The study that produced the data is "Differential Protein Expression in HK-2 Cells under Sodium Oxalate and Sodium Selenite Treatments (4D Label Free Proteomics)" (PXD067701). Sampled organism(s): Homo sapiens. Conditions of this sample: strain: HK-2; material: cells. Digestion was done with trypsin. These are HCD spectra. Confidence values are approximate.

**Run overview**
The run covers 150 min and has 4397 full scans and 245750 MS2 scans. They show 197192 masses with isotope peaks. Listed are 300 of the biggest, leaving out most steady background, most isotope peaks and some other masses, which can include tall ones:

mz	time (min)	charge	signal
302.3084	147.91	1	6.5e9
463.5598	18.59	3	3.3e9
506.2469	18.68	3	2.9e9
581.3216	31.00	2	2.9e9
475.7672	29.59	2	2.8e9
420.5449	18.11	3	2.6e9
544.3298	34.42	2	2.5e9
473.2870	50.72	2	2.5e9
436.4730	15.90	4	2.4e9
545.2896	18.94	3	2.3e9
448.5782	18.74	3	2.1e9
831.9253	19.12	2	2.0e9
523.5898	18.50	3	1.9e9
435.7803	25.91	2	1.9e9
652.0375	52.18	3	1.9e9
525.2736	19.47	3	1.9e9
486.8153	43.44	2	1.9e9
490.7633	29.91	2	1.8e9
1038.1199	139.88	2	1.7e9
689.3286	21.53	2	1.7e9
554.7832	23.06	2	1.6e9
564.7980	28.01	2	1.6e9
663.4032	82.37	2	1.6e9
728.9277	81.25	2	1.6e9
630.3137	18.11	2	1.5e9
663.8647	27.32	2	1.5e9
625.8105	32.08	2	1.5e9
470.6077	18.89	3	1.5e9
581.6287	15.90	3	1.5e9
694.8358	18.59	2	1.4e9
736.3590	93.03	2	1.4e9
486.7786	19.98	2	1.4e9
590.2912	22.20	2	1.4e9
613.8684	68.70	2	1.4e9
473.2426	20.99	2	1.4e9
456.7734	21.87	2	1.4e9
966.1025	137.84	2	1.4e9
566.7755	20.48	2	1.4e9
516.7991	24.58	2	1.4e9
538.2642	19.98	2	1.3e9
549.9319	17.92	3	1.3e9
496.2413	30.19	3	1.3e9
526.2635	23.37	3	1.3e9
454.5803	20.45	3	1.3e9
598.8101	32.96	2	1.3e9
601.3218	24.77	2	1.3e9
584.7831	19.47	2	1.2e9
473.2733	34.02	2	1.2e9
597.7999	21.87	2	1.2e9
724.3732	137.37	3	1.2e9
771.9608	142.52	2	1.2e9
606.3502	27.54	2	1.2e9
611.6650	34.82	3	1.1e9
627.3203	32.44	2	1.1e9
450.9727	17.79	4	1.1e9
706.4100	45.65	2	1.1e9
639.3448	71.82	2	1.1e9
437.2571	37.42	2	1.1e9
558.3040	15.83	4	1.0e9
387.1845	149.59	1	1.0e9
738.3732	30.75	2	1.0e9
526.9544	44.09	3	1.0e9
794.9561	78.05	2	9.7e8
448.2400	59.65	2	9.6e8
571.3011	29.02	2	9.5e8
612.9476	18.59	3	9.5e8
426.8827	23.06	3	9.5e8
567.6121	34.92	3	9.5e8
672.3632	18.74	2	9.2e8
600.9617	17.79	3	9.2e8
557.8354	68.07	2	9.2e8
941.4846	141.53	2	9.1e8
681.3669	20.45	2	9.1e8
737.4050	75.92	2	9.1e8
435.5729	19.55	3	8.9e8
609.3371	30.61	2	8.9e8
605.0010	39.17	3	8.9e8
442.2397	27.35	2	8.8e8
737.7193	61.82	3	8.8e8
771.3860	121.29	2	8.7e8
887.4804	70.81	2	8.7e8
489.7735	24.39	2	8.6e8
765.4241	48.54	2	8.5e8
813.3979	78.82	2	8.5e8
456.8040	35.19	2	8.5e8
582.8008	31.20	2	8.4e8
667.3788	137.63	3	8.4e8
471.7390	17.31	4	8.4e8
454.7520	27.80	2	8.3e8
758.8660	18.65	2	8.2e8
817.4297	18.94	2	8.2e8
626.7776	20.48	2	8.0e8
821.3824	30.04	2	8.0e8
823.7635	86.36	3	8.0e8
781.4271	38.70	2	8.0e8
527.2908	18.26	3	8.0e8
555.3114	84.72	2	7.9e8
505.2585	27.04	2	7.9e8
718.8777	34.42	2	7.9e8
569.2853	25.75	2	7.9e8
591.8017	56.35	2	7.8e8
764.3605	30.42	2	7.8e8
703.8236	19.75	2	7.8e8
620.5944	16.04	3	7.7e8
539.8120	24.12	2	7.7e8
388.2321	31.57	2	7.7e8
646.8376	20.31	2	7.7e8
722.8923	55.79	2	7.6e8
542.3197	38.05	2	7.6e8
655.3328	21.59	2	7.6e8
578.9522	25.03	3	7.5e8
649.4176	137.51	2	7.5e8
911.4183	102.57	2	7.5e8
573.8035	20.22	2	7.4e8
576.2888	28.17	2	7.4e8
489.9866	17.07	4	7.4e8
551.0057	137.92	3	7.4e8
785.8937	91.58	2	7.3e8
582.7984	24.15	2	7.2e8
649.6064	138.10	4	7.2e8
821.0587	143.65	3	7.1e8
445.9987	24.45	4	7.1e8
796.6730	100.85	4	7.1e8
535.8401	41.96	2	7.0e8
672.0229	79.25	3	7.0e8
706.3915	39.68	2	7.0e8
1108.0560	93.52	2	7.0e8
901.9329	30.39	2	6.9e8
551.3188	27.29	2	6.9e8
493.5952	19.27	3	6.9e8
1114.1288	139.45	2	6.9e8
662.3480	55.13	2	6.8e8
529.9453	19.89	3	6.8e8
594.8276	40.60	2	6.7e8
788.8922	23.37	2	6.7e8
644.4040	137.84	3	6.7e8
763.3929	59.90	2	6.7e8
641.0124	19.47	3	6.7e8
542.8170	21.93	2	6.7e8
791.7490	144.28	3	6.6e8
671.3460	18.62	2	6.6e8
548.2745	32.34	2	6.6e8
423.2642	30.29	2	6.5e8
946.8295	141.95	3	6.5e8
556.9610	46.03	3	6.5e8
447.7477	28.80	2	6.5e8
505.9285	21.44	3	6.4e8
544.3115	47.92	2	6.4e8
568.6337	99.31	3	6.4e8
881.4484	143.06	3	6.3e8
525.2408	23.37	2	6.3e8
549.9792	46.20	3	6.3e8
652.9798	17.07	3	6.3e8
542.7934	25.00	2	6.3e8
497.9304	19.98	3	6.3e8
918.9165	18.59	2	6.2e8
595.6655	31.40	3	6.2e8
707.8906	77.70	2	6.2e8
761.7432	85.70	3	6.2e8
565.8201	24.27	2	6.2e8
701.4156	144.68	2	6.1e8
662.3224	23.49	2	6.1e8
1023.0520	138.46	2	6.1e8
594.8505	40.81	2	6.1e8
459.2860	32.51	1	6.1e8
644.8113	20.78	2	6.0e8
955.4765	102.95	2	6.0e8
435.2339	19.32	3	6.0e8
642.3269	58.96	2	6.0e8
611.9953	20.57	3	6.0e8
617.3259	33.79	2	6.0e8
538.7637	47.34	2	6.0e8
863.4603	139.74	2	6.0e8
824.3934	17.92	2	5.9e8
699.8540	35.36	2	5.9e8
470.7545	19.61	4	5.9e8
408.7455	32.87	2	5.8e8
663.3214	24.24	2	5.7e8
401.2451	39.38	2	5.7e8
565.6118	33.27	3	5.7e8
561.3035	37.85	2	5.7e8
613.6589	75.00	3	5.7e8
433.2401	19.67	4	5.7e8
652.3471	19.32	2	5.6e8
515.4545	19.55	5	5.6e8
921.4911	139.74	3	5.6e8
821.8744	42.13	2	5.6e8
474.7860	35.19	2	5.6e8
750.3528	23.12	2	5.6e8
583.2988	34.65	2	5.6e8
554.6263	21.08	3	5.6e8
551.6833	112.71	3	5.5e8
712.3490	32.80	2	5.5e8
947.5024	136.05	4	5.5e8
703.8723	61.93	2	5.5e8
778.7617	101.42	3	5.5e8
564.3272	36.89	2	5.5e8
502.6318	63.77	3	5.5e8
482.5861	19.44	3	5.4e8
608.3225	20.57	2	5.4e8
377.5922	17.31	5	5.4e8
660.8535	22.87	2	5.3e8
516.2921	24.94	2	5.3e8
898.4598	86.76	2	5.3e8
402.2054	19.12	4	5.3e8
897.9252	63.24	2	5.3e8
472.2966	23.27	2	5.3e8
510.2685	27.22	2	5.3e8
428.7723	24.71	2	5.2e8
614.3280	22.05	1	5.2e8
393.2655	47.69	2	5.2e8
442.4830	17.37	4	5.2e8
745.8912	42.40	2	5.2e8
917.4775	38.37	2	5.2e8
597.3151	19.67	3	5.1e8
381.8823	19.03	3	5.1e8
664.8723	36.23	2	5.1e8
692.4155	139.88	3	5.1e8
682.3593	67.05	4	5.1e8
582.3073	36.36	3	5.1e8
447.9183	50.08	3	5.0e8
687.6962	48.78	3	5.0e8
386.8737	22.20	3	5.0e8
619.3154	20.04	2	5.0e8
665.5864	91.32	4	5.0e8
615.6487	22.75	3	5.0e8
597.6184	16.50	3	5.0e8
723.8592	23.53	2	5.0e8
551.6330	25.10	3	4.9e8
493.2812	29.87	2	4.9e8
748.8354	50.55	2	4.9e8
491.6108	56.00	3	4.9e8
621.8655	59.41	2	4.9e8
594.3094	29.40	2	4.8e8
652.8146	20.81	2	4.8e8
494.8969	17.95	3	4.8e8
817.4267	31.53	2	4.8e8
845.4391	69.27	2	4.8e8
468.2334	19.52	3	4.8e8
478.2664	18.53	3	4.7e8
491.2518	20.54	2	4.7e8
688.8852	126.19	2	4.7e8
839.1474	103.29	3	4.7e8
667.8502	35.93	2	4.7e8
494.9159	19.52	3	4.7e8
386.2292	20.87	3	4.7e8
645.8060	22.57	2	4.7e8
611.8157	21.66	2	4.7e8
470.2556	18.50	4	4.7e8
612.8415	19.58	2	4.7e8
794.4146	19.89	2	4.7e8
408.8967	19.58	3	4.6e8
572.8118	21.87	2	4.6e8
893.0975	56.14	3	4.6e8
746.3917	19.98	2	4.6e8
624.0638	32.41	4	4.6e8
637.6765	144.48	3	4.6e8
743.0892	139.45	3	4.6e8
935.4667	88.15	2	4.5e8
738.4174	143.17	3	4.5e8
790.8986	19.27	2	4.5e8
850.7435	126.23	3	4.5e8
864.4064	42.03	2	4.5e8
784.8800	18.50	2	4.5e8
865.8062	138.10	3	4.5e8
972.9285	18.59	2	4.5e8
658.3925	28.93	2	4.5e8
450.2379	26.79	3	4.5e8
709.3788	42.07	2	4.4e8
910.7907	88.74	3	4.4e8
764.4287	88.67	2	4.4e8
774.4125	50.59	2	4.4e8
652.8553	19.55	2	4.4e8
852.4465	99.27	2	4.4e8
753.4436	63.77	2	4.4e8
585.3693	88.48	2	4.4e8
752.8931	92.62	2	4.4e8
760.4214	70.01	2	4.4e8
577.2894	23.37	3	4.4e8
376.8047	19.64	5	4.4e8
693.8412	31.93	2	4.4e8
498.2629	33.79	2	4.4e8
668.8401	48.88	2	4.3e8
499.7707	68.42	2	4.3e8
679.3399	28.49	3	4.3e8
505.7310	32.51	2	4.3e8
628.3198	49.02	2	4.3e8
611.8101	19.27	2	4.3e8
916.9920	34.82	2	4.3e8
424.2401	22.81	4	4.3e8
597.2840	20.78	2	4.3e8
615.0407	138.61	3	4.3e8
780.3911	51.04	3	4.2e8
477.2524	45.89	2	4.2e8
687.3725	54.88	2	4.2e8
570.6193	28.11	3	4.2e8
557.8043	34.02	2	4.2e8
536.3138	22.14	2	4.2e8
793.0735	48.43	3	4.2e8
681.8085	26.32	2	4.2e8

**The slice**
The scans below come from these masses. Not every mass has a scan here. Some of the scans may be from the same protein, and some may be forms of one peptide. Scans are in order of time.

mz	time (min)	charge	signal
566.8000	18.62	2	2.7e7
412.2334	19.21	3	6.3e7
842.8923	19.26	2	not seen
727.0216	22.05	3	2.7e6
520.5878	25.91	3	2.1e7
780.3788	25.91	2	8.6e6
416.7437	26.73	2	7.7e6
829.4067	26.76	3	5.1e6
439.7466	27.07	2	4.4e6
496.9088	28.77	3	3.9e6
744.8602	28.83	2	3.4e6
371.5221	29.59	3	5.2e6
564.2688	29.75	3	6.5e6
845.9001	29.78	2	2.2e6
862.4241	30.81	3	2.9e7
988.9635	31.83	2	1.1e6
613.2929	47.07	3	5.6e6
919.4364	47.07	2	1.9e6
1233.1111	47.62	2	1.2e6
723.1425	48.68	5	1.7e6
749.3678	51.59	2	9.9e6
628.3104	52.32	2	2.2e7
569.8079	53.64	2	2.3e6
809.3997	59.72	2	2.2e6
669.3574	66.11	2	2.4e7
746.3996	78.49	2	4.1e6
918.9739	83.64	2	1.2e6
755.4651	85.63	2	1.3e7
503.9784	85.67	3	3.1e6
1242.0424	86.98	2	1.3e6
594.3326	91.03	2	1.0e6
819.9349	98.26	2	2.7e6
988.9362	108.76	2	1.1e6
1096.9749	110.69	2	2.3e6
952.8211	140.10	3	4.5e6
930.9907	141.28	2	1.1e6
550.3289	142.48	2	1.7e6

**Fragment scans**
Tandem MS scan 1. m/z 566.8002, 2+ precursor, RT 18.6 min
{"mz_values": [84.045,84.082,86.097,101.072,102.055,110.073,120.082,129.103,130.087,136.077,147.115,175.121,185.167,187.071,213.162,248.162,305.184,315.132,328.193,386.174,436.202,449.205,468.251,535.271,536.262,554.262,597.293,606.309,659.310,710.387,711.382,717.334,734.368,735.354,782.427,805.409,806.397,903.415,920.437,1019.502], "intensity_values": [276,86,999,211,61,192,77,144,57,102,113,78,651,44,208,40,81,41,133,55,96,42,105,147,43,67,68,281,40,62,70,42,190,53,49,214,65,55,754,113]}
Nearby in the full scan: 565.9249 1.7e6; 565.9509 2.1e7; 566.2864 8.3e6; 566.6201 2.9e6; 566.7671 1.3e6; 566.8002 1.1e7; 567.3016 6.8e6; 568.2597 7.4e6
Leading candidate: IVDAQAVC[Carbamidomethyl]TR (confidence 99%)
Peak labels: 86.097 is Imm-L/I, 920.437 is y8+, 185.167 is a2+, 606.309 is y5+, 84.045 is Imm-Q-NH3, 805.409 is y7+, 101.072 is Imm-Q, 213.162 is b2+, 734.368 is y6+, 535.271 is y4+, 328.193 is b3+, 1019.502 is y9+, 436.202 is y3+, 175.121 is y1+, 903.415 is y8-NH3+, 386.174 is internal-DAQA, 187.071 is internal-DA, 315.132 is internal-DAQ

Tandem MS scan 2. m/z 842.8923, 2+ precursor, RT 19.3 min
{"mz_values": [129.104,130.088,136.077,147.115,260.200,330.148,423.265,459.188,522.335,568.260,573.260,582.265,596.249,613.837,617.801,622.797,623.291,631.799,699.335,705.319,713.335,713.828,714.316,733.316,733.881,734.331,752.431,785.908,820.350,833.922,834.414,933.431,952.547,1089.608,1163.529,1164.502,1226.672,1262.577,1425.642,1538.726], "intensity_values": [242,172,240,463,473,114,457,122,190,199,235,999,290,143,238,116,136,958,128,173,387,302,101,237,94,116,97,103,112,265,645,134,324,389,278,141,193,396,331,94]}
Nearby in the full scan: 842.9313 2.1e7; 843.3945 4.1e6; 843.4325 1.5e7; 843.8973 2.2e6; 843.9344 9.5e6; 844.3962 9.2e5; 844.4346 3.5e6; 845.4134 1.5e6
Leading candidate: no peptide assigned

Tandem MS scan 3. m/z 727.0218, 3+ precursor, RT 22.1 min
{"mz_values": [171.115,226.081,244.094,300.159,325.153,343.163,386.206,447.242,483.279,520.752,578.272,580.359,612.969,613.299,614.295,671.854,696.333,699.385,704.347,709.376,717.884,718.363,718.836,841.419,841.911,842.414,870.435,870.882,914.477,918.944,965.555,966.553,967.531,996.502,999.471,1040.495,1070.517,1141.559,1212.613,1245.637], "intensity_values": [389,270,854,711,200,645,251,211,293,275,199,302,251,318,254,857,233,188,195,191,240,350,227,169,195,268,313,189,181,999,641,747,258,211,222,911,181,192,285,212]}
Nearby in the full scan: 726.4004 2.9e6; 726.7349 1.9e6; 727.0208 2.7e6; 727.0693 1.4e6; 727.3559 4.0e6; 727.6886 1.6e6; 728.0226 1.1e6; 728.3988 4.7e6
Leading candidate: QDVPGPASSGAAAASAHAADWNK (confidence 90%)
Peak labels: 918.944 is y20++, 244.094 is b2+, 343.163 is b3+, 613.299 is y20+++ isotope, 870.435 is y19++, 1212.613 is y12+, 226.081 is b2-H2O+, 842.414 is y18++ isotope, 612.969 is y20+++, 999.471 is y9+, 447.242 is y3+, 325.153 is b3-H2O+, 704.347 is y6+, 841.911 is y18++, 1141.559 is y11+, 1070.517 is y10+, 841.419 is y7+

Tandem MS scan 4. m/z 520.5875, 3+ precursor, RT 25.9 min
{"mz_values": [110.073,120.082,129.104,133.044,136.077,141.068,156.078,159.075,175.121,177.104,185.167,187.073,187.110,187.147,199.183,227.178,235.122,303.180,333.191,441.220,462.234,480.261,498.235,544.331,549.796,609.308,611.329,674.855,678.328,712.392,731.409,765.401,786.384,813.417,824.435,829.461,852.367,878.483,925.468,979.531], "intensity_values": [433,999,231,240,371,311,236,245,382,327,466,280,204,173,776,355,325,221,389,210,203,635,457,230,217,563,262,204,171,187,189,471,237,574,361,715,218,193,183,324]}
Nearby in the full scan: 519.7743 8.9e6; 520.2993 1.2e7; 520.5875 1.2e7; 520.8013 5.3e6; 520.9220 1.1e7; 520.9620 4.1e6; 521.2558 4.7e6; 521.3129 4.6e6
Leading candidate: ADC[Carbamidomethyl]PHTIGVEFGTR (confidence 99%)
Peak labels: 120.082 is Imm-F, 480.261 is y4+, 609.308 is y5+, 765.401 is y7+, 110.073 is Imm-H, 333.191 is y3+, 175.121 is y1+, 235.122 is internal-PH, 979.531 is y9+, 187.073 is b2+, 133.044 is Imm-C(cam), 852.367 is b8+, 549.796 is y10-H2O++, 878.483 is y8+

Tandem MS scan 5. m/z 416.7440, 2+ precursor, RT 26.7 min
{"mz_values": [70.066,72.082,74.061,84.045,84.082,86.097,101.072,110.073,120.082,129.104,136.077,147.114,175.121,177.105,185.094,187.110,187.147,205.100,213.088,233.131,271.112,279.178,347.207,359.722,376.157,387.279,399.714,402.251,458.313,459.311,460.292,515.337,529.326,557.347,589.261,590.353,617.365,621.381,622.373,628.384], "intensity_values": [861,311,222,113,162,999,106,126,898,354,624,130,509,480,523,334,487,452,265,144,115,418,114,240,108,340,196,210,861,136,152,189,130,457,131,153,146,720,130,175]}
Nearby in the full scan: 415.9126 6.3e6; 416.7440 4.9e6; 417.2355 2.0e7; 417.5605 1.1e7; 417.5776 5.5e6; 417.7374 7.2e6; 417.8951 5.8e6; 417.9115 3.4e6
Leading candidate: GFAPLTAR (confidence 99%)
Peak labels: 86.097 is Imm-L/I, 120.082 is Imm-F, 70.066 is Imm-P, 175.121 is y1+, 177.105 is a2+, 557.347 is y5+, 205.100 is b2+, 279.178 is y5++, 74.061 is Imm-T, 628.384 is y6+, 460.292 is y4+, 347.207 is y3+

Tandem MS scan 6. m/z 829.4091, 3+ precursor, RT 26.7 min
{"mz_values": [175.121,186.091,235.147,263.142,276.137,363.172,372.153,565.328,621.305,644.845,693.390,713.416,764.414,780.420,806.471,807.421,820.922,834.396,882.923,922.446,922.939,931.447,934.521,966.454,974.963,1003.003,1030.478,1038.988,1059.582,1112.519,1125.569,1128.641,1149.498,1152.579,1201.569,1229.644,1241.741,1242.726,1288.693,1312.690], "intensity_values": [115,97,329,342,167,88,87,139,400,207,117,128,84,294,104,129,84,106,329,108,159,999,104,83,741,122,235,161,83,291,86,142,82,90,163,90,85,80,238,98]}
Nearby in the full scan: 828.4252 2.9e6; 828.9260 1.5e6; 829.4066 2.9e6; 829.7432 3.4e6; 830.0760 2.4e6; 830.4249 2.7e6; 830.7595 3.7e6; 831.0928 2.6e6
Leading candidate: VYFQSPPGAAGEGPGGADDEGPVRR (confidence 90%)
Peak labels: 931.447 is y20++, 974.963 is y21++, 263.142 is b2+, 882.923 is y19++, 235.147 is a2+, 1112.519 is y23++, 1030.478 is y22-NH3++, 276.137 is internal-FQ, 1038.988 is y22++, 922.939 is y20-NH3++, 713.416 is y6+, 175.121 is y1+, 922.446 is y20-H2O++, 834.396 is y18++, 186.091 is internal-GGA, 966.454 is y21-NH3++

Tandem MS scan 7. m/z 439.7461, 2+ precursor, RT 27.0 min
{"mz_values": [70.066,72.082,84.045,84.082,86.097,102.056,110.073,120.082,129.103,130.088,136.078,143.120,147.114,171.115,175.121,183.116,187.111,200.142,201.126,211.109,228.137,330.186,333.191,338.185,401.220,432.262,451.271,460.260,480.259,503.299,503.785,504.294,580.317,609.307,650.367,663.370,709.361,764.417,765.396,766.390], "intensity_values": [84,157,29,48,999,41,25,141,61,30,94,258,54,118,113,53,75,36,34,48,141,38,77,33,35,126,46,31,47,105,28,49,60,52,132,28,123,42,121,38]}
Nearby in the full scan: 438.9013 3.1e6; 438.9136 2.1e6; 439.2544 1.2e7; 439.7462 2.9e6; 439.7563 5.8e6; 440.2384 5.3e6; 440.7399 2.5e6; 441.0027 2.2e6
Relative to scan 4, the neutral mass is about 681.26 Da lighter. Recurring here: that scan's y1+, y3+, y4+, y5+ and y7+.
Leading candidate: IGVEFGTR (confidence 99%)
Peak labels: 86.097 is Imm-L/I, 143.120 is a2+, 72.082 is Imm-V, 120.082 is Imm-F, 765.396 is y7+, 171.115 is b2+, 175.121 is y1+, 333.191 is y3+, 609.307 is y5+, 480.259 is y4+, 102.056 is Imm-E, 84.045 is Imm-E-H2O

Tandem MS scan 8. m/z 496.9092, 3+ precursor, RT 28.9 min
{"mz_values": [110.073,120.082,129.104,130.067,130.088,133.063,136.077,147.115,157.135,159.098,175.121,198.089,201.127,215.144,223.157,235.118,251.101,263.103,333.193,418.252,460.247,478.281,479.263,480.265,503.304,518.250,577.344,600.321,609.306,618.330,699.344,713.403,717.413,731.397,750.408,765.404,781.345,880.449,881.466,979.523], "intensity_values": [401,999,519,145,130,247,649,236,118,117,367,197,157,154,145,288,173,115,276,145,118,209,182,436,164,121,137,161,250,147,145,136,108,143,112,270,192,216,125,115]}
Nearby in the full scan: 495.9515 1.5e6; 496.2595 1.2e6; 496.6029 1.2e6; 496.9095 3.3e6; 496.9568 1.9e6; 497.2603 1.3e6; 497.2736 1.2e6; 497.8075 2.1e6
Compared with scan 4, this peptide measures about 71.03 Da lighter. The peaks in common include that scan's y1+, y3+, y4+, y5+, y7+ and y9+. Shifted by that mass: that scan's b8+ to 781.345 (b7+ here).
Leading candidate: DC[Carbamidomethyl]PHTIGVEFGTR (confidence 99%)
Peak labels: 120.082 is Imm-F, 480.265 is y4+, 110.073 is Imm-H, 175.121 is y1+, 333.193 is y3+, 765.404 is y7+, 609.306 is y5+, 781.345 is b7+, 979.523 is y9+

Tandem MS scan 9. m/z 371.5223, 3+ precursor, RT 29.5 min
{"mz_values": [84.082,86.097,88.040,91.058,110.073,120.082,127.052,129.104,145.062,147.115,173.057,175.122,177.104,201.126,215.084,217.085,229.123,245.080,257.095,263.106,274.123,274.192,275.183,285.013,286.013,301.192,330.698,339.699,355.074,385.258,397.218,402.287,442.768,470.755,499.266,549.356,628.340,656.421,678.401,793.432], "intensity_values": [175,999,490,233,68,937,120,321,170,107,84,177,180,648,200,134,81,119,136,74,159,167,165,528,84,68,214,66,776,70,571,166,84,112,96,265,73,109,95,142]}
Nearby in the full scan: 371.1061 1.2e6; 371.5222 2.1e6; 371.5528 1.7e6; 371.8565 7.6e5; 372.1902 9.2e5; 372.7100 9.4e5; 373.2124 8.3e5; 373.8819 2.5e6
Leading candidate: DGFDEFKVR (confidence 99%)
Peak labels: 120.082 is Imm-F, 397.218 is y6++, 88.040 is a1+, 549.356 is y4+, 330.698 is y5-H2O++, 175.122 is y1+, 84.082 is Imm-K-NH3, 145.062 is a2+, 274.192 is y2+, 402.287 is y3+, 275.183 is y4++, 793.432 is y6+, 217.085 is internal-DE-CO, 245.080 is internal-DE, 470.755 is y7++, 499.266 is y8++, 678.401 is y5+, 173.057 is b2+, 263.106 is internal-FD, 385.258 is y3-NH3+, 339.699 is y5++

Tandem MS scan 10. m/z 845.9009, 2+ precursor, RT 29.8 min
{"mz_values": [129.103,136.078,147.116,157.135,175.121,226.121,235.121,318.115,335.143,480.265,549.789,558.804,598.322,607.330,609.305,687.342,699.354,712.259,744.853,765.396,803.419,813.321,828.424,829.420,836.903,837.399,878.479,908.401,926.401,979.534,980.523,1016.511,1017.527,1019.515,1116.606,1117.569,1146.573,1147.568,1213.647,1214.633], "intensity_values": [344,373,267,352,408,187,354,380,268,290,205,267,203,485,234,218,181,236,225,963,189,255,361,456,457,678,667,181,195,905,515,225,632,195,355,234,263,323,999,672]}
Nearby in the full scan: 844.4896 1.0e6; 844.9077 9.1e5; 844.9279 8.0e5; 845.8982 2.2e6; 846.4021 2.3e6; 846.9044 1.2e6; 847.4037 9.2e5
Compared with scan 4, the neutral mass is about 131.05 Da heavier. The peaks in common include scan 4's y1+, y4+, y5+, y7+, y8+ and y9+. Moved by the same mass: scan 4's b2+ to 318.115 (b3+ here).
Leading candidate: MADC[Carbamidomethyl]PHTIGVEFGTR (confidence 99%)
Peak labels: 1213.647 is y11+, 765.396 is y7+, 979.534 is y9+, 837.399 is parent-NH3++, 878.479 is y8+, 607.330 is y11++, 836.903 is parent-H2O++, 175.121 is y1+, 318.115 is b3+, 1116.606 is y10+, 235.121 is internal-PH, 480.265 is y4+, 558.804 is y10++, 813.321 is b7+, 712.259 is b6+, 609.305 is y5+, 744.853 is y13++, 687.342 is y12++, 549.789 is y10-H2O++, 598.322 is y11-H2O++, 926.401 is b8+, 908.401 is b8-H2O+

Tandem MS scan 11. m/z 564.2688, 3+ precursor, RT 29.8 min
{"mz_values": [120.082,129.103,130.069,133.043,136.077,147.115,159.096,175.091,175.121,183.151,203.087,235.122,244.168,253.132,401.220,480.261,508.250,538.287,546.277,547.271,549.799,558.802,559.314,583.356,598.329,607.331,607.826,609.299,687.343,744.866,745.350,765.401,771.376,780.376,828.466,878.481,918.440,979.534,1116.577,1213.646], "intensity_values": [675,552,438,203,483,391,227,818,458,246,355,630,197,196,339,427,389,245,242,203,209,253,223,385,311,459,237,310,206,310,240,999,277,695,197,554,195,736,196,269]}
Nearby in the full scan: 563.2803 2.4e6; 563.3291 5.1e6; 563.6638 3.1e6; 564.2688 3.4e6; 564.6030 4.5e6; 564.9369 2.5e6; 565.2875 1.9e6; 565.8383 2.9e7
The same neutral mass as scan 10, in a different charge state and at about the same time. Shared peaks include that scan's y7+, y8+, y9+, y10++, y11+, y11++, y12++ and y13++.
Leading candidate: MADC[Carbamidomethyl]PHTIGVEFGTR (confidence 99%)
Peak labels: 765.401 is y7+, 175.091 is a2+, 979.534 is y9+, 780.376 is y14++, 120.082 is Imm-F, 235.122 is internal-PH, 878.481 is y8+, 607.331 is y11++, 175.121 is y1+, 480.261 is y4+, 203.087 is b2+, 598.329 is y11-H2O++, 744.866 is y13++, 609.299 is y5+, 771.376 is y14-H2O++, 1213.646 is y11+, 558.802 is y10++, 549.799 is y10-H2O++, 687.343 is y12++, 133.043 is Imm-C(cam), 1116.577 is y10+

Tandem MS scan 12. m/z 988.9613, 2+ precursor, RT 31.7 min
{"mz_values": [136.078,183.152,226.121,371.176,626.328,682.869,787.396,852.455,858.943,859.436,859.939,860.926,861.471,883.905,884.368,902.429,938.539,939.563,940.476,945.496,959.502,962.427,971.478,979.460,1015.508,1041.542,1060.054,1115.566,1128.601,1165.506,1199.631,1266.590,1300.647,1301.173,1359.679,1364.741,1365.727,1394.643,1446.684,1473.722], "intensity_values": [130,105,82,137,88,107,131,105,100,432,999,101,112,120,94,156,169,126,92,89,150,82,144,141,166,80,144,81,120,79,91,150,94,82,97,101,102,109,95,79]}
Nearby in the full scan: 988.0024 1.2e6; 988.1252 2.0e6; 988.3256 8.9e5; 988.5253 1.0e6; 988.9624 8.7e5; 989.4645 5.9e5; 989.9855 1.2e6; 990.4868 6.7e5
Leading candidate: PLC[Carbamidomethyl]C[Carbamidomethyl]SC[Carbamidomethyl]ALLDSSHSELK (confidence 99%)
Peak labels: 1015.508 is y9+, 902.429 is y8+, 371.176 is b3+, 787.396 is y7+, 1128.601 is y10+, 183.152 is a2+, 1359.679 is y12+, 1446.684 is y13+, 1199.631 is y11+

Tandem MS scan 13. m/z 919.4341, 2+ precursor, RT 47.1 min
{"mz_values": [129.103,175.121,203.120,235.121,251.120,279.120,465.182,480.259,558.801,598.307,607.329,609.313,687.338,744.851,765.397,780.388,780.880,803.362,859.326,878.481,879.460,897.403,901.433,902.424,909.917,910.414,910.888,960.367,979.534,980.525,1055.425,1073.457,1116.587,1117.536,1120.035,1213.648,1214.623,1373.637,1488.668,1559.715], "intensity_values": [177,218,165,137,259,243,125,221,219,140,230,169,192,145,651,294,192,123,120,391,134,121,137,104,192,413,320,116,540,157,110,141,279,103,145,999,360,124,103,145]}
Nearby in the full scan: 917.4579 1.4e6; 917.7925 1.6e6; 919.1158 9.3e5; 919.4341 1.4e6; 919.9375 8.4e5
Relative to scan 10, this peptide measures about 147.07 Da heavier. Recurring here: scan 10's y8+, y9+, y10+, y10++, y11+, y11++, y12++ and y13++. Moved by the same mass: scan 10's b3+ to 465.182 (b4+ here), b6+ to 859.326 (b7+ here), b7+ to 960.367 (b8+ here), b8+ to 1073.457 (b9+ here).
Leading candidate: FMADC[Carbamidomethyl]PHTIGVEFGTR (confidence 99%)
Peak labels: 1213.648 is y11+, 765.397 is y7+, 979.534 is y9+, 910.414 is parent-H2O++, 878.481 is y8+, 1116.587 is y10+, 251.120 is a2+, 279.120 is b2+, 607.329 is y11++, 480.259 is y4+, 558.801 is y10++, 175.121 is y1+, 687.338 is y12++, 609.313 is y5+, 744.851 is y13++, 1559.715 is y14+, 1073.457 is b9+, 598.307 is y11-H2O++, 235.121 is internal-PH, 465.182 is b4+, 1373.637 is y12+, 859.326 is b7+, 960.367 is b8+, 1055.425 is b9-H2O+, 1488.668 is y13+

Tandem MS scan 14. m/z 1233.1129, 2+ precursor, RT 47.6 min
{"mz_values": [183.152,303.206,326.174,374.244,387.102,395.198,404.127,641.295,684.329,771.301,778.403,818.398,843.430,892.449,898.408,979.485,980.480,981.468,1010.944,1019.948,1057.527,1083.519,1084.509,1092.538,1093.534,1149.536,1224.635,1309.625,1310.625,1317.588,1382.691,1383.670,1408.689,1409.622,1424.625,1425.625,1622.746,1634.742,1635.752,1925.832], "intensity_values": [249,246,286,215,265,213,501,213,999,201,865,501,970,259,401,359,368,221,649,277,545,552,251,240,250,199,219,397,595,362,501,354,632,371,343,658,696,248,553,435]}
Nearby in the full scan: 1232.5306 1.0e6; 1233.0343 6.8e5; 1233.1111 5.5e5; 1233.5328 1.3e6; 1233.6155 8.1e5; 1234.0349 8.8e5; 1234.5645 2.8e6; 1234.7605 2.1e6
Leading candidate: ASPEAASTPRDPIDVDLPEEAER (confidence 60%)
Peak labels: 843.430 is y7+, 1408.689 is b14+, 1083.519 is b11+, 1057.527 is y9+, 818.398 is y14-H2O++, 1382.691 is y12+, 326.174 is internal-DPI

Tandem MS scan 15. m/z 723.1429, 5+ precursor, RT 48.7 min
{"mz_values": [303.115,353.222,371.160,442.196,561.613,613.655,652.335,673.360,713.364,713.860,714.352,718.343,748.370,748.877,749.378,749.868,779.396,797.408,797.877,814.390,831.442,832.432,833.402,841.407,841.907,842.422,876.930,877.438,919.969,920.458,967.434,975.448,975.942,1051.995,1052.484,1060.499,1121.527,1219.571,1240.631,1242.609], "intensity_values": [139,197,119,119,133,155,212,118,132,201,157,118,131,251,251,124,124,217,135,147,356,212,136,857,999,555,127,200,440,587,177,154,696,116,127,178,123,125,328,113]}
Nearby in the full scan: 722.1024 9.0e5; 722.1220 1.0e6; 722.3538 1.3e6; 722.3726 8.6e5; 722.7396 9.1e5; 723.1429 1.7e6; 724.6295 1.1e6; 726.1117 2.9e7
Leading candidate: GC[Carbamidomethyl]SKPLC[Carbamidomethyl]C[Carbamidomethyl]SC[Carbamidomethyl]ALLDSSHSELKC[Carbamidomethyl]DISAEIQQR picked at isotope +2 (confidence 60%)
Peak labels: 831.442 is y7+, 814.390 is y7-NH3+, 1219.571 is y10+, 673.360 is y5+, 1051.995 is y18++

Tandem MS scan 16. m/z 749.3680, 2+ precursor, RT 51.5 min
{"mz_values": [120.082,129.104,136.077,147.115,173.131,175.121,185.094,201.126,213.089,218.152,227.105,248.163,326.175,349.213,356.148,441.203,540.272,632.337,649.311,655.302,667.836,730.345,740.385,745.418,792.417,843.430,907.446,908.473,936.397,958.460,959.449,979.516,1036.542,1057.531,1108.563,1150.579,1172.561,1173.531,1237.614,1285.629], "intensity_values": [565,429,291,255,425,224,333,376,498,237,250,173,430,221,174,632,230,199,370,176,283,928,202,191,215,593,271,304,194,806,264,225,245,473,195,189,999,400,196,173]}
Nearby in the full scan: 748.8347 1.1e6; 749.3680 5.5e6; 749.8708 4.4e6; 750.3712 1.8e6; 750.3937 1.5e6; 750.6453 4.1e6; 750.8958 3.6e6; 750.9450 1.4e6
Leading candidate: DPIDVDLPEEAER (confidence 99%)
Peak labels: 1172.561 is y10+, 730.345 is y6+, 958.460 is y8+, 441.203 is b4+, 843.430 is y7+, 213.089 is b2+, 1057.531 is y9+, 326.175 is b3+, 185.094 is a2+, 227.105 is internal-PE, 540.272 is b5+, 175.121 is y1+, 655.302 is b6+, 356.148 is internal-PEE

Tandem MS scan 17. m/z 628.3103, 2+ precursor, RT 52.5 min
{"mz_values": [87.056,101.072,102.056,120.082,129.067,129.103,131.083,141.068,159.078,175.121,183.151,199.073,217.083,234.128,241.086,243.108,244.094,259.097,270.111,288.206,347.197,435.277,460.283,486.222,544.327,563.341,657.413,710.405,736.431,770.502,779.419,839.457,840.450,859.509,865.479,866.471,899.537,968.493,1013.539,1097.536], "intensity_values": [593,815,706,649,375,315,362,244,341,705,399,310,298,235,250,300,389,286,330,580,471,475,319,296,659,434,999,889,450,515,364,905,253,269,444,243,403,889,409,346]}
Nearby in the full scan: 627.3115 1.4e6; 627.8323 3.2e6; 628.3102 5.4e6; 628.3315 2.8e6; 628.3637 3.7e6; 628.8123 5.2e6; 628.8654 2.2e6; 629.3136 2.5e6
Leading candidate: ASEEEFQFLR (confidence 99%)
Peak labels: 839.457 is y6+, 710.405 is y5+, 968.493 is y7+, 101.072 is Imm-Q, 102.056 is Imm-E, 175.121 is y1+, 120.082 is Imm-F, 288.206 is y2+, 435.277 is y3+, 347.197 is y5-NH3++, 563.341 is y4+, 131.083 is a2+, 1097.536 is y8+, 159.078 is b2+, 270.111 is b3-H2O+, 141.068 is b2-H2O+

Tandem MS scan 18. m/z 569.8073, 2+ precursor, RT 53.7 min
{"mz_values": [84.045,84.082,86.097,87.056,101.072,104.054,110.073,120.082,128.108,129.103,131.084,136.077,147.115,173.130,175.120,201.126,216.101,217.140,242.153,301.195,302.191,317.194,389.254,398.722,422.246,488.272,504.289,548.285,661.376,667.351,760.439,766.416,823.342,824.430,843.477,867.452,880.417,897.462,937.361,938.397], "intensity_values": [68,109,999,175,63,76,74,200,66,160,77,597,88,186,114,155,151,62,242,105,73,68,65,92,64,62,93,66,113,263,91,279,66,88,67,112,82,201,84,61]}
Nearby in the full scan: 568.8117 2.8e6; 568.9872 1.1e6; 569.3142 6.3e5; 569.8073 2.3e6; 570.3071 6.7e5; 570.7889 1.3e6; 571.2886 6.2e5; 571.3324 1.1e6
Leading candidate: GALMVYDITR (confidence 99%)
Peak labels: 86.097 is Imm-L/I, 136.077 is Imm-Y, 766.416 is y6+, 667.351 is y5+, 242.153 is b3+, 897.462 is y7+, 175.120 is y1+, 504.289 is y4+, 104.054 is Imm-M, 389.254 is y3+, 101.072 is a2+

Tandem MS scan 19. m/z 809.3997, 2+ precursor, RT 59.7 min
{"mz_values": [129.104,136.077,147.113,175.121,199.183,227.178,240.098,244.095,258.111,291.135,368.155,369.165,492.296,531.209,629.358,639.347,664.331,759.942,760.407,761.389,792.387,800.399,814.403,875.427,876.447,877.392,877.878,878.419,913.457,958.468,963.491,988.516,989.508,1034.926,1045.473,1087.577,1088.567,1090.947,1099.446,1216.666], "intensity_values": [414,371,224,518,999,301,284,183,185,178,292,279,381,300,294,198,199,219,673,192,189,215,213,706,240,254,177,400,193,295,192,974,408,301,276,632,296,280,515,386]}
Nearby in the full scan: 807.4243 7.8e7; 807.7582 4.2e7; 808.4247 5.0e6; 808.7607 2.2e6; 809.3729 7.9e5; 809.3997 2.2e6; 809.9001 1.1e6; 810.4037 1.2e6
Leading candidate: ASDQEVLDMHGFLR (confidence 99%)
Peak labels: 988.516 is y8+, 875.427 is y7+, 760.407 is y6+, 1087.577 is y9+, 175.121 is y1+, 492.296 is y4+, 531.209 is b5+, 629.358 is y5+, 800.399 is parent-H2O++, 664.331 is y11-NH3++

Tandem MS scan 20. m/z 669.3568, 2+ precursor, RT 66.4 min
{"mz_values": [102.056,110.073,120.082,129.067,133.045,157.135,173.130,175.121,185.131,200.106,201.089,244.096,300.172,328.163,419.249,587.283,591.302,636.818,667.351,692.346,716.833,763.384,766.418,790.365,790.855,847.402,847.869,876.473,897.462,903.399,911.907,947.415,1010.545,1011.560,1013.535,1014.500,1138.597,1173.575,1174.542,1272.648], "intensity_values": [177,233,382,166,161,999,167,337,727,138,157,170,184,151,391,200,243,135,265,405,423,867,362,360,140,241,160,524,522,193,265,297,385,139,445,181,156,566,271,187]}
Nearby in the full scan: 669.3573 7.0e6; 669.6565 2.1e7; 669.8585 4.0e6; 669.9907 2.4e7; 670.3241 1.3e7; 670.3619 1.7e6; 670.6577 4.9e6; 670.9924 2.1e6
Relative to scan 18, this peptide measures about 199.10 Da heavier. Shared peaks include that scan's y1+, y5+, y6+ and y7+.
Leading candidate: GAAGALMVYDITR (confidence 99%)
Peak labels: 897.462 is y7+, 1010.545 is y8+, 766.418 is y6+, 175.121 is y1+, 667.351 is y5+, 300.172 is a5+, 129.067 is b2+, 1138.597 is y10+, 328.163 is b5+, 200.106 is b3+
Looks chimeric with: LAENFC[Carbamidomethyl]VC[Carbamidomethyl]HLATGDMLR [z=3] - 185.131 is b2+, 419.249 is y3+, 591.302 is y5+, 692.346 is y6+, 763.384 is y7+, 876.473 is y8+, 1013.535 is y9+

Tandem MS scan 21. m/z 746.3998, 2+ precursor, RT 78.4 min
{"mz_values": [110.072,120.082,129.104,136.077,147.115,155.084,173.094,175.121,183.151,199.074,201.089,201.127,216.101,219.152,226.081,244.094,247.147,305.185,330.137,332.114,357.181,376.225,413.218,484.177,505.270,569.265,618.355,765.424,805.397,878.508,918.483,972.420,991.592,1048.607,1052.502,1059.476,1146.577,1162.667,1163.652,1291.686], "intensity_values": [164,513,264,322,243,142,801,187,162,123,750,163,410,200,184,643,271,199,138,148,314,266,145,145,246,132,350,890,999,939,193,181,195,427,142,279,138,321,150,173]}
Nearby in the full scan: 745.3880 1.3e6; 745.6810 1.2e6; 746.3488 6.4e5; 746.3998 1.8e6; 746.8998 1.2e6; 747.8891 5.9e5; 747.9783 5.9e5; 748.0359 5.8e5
Leading candidate: AEENGLLFLEASAK (confidence 99%)
Peak labels: 878.508 is y8+, 765.424 is y7+, 173.094 is a2+, 201.089 is b2+, 244.094 is internal-EN, 120.082 is Imm-F, 1048.607 is y10+, 216.101 is internal-EN-CO, 618.355 is y6+, 1162.667 is y11+, 376.225 is y4+, 129.104 is y1-H2O+, 505.270 is y5+, 147.115 is y1+, 305.185 is y3+, 991.592 is y9+, 1291.686 is y12+, 201.127 is y2-NH3+, 484.177 is b5-NH3+, 330.137 is b3+

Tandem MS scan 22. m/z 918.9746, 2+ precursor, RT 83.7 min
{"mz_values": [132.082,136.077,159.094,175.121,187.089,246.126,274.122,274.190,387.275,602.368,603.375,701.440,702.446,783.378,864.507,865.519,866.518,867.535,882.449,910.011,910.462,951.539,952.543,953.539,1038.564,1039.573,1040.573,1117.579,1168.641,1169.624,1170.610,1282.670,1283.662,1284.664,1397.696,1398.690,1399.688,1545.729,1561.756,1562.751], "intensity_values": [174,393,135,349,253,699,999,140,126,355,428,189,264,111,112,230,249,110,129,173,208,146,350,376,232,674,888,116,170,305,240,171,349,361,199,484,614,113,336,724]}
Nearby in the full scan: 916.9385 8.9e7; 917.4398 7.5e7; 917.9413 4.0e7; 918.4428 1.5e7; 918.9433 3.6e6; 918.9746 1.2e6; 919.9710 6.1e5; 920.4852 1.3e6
Leading candidate: GEVVTSFGLAQGVSWSGR (confidence 60%) or ERDRYINQASDLTQK (confidence 10%)
The fragments do not clearly separate these candidates.
Peak labels for the first candidate: 175.121 is y1+, 910.462 is parent-NH3++, 159.094 is Imm-W, 1117.579 is y11+

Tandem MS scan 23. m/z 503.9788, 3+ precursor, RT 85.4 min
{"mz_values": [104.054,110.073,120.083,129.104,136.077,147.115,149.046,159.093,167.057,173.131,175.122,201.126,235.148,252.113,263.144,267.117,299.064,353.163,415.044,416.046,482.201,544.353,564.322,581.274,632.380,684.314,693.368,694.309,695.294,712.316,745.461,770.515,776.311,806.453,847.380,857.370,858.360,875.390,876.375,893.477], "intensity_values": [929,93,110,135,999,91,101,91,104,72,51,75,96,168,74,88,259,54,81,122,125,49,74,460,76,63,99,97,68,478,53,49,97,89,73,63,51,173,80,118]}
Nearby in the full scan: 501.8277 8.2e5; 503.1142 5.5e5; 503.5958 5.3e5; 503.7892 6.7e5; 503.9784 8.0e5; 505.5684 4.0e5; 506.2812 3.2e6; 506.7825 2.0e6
Leading candidate: LTNPNTVIILIGNK (confidence 50%)
Peak labels: 129.104 is y1-H2O+, 147.115 is y1+, 770.515 is y7+, 544.353 is y5+

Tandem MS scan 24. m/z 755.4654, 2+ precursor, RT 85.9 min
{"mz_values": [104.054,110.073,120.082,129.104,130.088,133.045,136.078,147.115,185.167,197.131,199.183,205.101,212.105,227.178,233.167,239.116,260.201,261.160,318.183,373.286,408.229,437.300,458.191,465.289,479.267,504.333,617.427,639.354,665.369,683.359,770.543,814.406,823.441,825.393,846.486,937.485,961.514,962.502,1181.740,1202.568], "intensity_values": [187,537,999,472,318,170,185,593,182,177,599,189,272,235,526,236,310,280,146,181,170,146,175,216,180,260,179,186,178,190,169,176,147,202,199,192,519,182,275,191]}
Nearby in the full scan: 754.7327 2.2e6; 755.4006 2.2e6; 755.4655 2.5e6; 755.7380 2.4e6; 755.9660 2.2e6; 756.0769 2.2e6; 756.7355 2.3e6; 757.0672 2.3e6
Leading candidate: LTNPNTVIILIGNK (confidence 35%)
Peak labels: 147.115 is y1+, 129.104 is y1-H2O+, 130.088 is y1-NH3+, 261.160 is y2+, 1181.740 is y11+, 197.131 is b2-H2O+, 408.229 is b4-H2O+, 318.183 is y3+

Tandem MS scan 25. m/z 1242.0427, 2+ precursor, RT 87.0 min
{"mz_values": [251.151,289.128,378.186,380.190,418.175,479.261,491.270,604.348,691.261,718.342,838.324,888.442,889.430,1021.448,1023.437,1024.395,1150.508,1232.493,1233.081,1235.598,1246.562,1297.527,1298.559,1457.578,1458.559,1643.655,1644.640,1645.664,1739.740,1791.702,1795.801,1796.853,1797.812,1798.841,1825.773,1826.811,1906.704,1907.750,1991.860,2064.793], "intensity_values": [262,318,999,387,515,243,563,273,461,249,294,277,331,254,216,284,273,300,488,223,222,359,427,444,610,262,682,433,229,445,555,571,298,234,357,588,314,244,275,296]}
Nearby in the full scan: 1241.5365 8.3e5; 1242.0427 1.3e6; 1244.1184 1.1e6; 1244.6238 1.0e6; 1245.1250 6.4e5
Leading candidate: C[Carbamidomethyl]KESADFWC[Carbamidomethyl]FEC[Carbamidomethyl]EQLLC[Carbamidomethyl]AK picked at isotope +2 (confidence 90%)
Peak labels: 378.186 is y3+, 491.270 is y4+, 418.175 is b3+, 691.261 is b6+, 289.128 is b2+, 1232.493 is parent-NH3++, 838.324 is b7+, 1024.395 is b8+, 1150.508 is y9+, 604.348 is y5+, 1023.437 is y16-H2O++

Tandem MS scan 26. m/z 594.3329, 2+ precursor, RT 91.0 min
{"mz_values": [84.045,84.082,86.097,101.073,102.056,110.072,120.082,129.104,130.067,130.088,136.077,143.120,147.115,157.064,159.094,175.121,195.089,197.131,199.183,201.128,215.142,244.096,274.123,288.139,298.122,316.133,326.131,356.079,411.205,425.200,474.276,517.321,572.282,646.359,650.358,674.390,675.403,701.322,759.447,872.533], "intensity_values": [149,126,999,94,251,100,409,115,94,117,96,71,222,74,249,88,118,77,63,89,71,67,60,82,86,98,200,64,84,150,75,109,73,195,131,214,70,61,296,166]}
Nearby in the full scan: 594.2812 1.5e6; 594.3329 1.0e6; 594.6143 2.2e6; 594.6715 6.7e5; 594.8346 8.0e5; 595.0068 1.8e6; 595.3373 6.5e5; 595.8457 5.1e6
Leading candidate: EWILEQLTR (confidence 99%)
Peak labels: 86.097 is Imm-L/I, 759.447 is y6+, 102.056 is a1+, 159.094 is Imm-W, 646.359 is y5+, 872.533 is y7+, 84.045 is Imm-E-H2O, 316.133 is b2+, 101.073 is Imm-Q, 175.121 is y1+, 298.122 is b2-H2O+, 411.205 is b3-H2O+, 288.139 is a2+, 197.131 is internal-LT-H2O, 215.142 is internal-LT

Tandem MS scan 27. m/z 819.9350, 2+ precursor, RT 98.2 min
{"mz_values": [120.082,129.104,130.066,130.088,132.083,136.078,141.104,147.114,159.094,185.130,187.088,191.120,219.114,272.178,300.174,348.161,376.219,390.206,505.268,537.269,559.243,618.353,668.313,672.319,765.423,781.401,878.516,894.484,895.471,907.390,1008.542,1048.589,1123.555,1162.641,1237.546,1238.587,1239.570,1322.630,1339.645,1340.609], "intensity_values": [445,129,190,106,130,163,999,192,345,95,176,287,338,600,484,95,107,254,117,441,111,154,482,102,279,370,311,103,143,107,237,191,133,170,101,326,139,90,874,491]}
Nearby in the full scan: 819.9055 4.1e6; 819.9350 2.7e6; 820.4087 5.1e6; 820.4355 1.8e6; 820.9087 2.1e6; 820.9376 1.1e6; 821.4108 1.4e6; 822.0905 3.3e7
Relative to scan 21, this peptide measures about 147.07 Da heavier. Shared peaks include that scan's y1+, y4+, y5+, y6+, y7+, y8+, y10+ and y11+. Shifted by that mass: that scan's b2+ to 348.161 (b3+ here).
Leading candidate: FAEENGLLFLEASAK (confidence 99%)
Peak labels: 120.082 is Imm-F, 219.114 is b2+, 878.516 is y8+, 191.120 is a2+, 765.423 is y7+, 390.206 is internal-FLE, 147.114 is y1+, 1048.589 is y10+, 1162.641 is y11+, 618.353 is y6+, 129.104 is y1-H2O+, 505.268 is y5+, 376.219 is y4+, 130.088 is y1-NH3+, 348.161 is b3+

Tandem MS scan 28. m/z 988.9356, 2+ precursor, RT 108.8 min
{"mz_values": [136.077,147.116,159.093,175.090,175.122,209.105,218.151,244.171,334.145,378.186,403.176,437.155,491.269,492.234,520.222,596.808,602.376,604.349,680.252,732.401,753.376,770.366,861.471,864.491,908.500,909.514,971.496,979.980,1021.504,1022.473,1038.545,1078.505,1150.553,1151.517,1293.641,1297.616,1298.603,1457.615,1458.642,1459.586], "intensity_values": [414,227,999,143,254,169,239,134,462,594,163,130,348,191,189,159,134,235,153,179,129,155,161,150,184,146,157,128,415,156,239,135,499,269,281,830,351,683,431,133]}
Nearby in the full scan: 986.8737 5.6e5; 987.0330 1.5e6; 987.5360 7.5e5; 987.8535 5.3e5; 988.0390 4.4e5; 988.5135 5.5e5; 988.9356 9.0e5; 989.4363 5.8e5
Leading candidate: ADFWC[Carbamidomethyl]FEC[Carbamidomethyl]EQLLC[Carbamidomethyl]AK (confidence 99%)
Peak labels: 159.093 is Imm-W, 1297.616 is y10+, 1457.615 is y11+, 378.186 is y3+, 334.145 is b3+, 1021.504 is y8+, 491.269 is y4+, 218.151 is y2+, 604.349 is y5+, 147.116 is y1+, 520.222 is b4+, 732.401 is y6+, 861.471 is y7+, 680.252 is b5+, 437.155 is internal-C[Carbamidomethyl]FE

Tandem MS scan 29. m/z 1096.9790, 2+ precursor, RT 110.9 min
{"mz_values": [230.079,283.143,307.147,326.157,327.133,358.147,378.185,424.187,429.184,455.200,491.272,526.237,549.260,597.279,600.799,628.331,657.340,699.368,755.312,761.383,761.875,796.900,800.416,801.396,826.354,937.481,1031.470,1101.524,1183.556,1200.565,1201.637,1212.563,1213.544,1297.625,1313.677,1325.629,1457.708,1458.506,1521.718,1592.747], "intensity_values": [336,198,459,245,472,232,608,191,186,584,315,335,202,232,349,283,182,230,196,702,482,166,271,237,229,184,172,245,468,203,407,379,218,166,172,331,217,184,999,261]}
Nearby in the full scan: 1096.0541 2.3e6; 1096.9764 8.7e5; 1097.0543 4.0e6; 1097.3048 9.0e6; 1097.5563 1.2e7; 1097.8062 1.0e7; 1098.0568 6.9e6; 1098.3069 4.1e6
Leading candidate: ESADFWC[Carbamidomethyl]FEC[Carbamidomethyl]EQLLC[Carbamidomethyl]AK (confidence 60%)
Peak labels: 378.185 is y3+, 491.272 is y4+

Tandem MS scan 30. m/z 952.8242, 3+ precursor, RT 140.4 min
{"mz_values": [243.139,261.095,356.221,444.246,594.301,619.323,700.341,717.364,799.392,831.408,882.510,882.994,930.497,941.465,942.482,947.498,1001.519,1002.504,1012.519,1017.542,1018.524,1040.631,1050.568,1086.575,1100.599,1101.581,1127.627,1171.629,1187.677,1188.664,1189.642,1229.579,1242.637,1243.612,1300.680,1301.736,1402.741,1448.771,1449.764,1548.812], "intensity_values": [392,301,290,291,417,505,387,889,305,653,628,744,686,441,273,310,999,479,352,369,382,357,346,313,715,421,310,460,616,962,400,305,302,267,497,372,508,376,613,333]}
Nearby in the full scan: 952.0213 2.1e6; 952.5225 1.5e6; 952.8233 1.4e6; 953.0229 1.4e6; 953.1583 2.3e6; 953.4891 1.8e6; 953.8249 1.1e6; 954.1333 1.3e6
Leading candidate: SPFYVSFLAGC[Carbamidomethyl]VAGSAAAVAVNPC[Carbamidomethyl]DVVK (confidence 90%)
Peak labels: 1001.519 is y9+, 717.364 is y6+, 1100.599 is y10+, 831.408 is y7+, 1171.629 is y11+, 941.465 is b8+, 594.301 is b5+, 700.341 is y6-NH3+, 1012.519 is b9+, 1229.579 is b11+, 1242.637 is y12+

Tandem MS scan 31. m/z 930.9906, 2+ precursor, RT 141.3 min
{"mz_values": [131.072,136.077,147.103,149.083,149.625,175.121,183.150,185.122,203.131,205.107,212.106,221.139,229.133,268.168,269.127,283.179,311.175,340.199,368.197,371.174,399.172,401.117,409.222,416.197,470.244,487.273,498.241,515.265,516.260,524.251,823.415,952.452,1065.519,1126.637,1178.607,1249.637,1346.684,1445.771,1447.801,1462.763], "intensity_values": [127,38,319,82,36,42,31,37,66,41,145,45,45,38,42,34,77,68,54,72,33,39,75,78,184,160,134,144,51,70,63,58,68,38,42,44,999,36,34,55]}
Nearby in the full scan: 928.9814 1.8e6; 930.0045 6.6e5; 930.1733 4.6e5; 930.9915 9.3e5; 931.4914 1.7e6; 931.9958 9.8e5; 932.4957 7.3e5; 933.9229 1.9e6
Leading candidate: FGPNVPALLEAIDDAYR (confidence 99%)
Peak labels: 1346.684 is y12+, 212.106 is internal-PN, 515.265 is b5+, 498.241 is b5-NH3+, 416.197 is b4+, 311.175 is internal-PNV, 409.222 is y3+, 524.251 is y4+, 1065.519 is y9+, 823.415 is y7+, 952.452 is y8+, 368.197 is internal-GPNV, 1249.637 is y11+, 269.127 is internal-GPN, 175.121 is y1+, 1178.607 is y10+, 136.077 is Imm-Y, 268.168 is internal-VPA, 1445.771 is y13+, 399.172 is b4-NH3+

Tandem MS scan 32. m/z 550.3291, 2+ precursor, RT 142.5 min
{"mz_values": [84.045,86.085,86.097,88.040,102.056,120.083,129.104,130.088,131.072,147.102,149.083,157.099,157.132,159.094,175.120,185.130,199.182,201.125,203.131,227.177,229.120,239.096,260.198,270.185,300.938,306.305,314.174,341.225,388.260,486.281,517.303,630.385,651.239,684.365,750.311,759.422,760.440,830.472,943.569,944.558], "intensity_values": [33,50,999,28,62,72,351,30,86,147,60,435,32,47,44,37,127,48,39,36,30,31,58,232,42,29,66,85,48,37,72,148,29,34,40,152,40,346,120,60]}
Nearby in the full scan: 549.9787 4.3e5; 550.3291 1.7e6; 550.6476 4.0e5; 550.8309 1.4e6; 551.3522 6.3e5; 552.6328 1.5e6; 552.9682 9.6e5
Leading candidate: GVLALEELQK (confidence 98%)
Peak labels: 86.097 is Imm-L/I, 157.099 is b2+, 129.104 is a2+, 830.472 is y7+, 270.185 is b3+, 341.225 is b4+, 517.303 is y4+, 314.174 is internal-ALE, 102.056 is Imm-E, 388.260 is y3+, 185.130 is internal-LA, 84.045 is Imm-E-H2O, 130.088 is y1-NH3+

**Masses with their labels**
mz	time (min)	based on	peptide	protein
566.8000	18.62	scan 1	IVDAQAVC[Carbamidomethyl]TR	PML
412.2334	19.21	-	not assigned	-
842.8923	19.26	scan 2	not assigned	-
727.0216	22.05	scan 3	QDVPGPASSGAAAASAHAADWNK	UACA
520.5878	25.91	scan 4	ADC[Carbamidomethyl]PHTIGVEFGTR	RAB14
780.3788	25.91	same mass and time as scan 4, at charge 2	ADC[Carbamidomethyl]PHTIGVEFGTR	RAB14
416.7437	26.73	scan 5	GFAPLTAR	TUBB3
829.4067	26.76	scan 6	VYFQSPPGAAGEGPGGADDEGPVRR	PPP1R14B
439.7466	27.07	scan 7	IGVEFGTR	RAB14
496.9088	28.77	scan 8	DC[Carbamidomethyl]PHTIGVEFGTR	RAB14
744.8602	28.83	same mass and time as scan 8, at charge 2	DC[Carbamidomethyl]PHTIGVEFGTR	RAB14
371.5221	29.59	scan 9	DGFDEFKVR	PML
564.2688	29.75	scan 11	MADC[Carbamidomethyl]PHTIGVEFGTR	RAB14
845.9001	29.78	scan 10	MADC[Carbamidomethyl]PHTIGVEFGTR	RAB14
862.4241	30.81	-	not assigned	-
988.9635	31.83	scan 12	PLC[Carbamidomethyl]C[Carbamidomethyl]SC[Carbamidomethyl]ALLDSSHSELK	PML
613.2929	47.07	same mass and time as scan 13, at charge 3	FMADC[Carbamidomethyl]PHTIGVEFGTR	RAB14
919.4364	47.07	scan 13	FMADC[Carbamidomethyl]PHTIGVEFGTR	RAB14
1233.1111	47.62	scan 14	ASPEAASTPRDPIDVDLPEEAER (uncertain)	PML, if the peptide is right
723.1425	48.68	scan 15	GC[Carbamidomethyl]SKPLC[Carbamidomethyl]C[Carbamidomethyl]SC[Carbamidomethyl]ALLDSSHSELKC[Carbamidomethyl]DISAEIQQR picked at isotope +2 (uncertain)	PML, if the peptide is right
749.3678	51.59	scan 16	DPIDVDLPEEAER	PML
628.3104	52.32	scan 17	ASEEEFQFLR	PML
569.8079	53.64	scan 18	GALMVYDITR	RAB14
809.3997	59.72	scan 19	ASDQEVLDMHGFLR	PML
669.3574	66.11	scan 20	GAAGALMVYDITR	RAB14
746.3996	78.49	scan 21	AEENGLLFLEASAK	RAB14
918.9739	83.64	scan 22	GEVVTSFGLAQGVSWSGR (uncertain)	POLA2, if the peptide is right
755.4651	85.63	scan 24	LTNPNTVIILIGNK (only a guess)	RAB14, if the peptide is right
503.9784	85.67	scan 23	LTNPNTVIILIGNK (only a guess)	RAB14, if the peptide is right
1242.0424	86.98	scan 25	C[Carbamidomethyl]KESADFWC[Carbamidomethyl]FEC[Carbamidomethyl]EQLLC[Carbamidomethyl]AK picked at isotope +2	PML
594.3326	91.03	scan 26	EWILEQLTR	PPP1R14B (or a close relative)
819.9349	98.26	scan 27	FAEENGLLFLEASAK	RAB14
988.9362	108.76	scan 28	ADFWC[Carbamidomethyl]FEC[Carbamidomethyl]EQLLC[Carbamidomethyl]AK	PML
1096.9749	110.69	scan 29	ESADFWC[Carbamidomethyl]FEC[Carbamidomethyl]EQLLC[Carbamidomethyl]AK (uncertain)	PML, if the peptide is right
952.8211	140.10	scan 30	SPFYVSFLAGC[Carbamidomethyl]VAGSAAAVAVNPC[Carbamidomethyl]DVVK	SLC25A22
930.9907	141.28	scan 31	FGPNVPALLEAIDDAYR	SMC6
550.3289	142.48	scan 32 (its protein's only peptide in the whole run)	GVLALEELQK	CLCN1 (rests on one peptide)

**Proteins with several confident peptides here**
- Scans 1, 9, 12, 16, 17, 19, 25 and 28: 8 peptides of Protein PML (PML, P29590). These scans cover residues 47-56, 122-150, 210-226, 340-353, 374-382 and 412-424 of its 882 residues. Scans 14, 15 and 29 may belong here too.
- Scans 4, 7, 8, 10, 11, 13, 18, 20, 21 and 27: 9 peptides of Ras-related protein Rab-14 (RAB14, P61106). These scans cover residues 36-51, 83-95 and 142-156 of its 215 residues. Scans 23 and 24 may belong here too.
- Scans 6 and 26: 2 peptides of Protein phosphatase 1 regulatory subunit 14B (PPP1R14B, Q96C90). These scans cover residues 28-52 and 73-81 of its 147 residues. 1 of the peptides could also come from a close relative.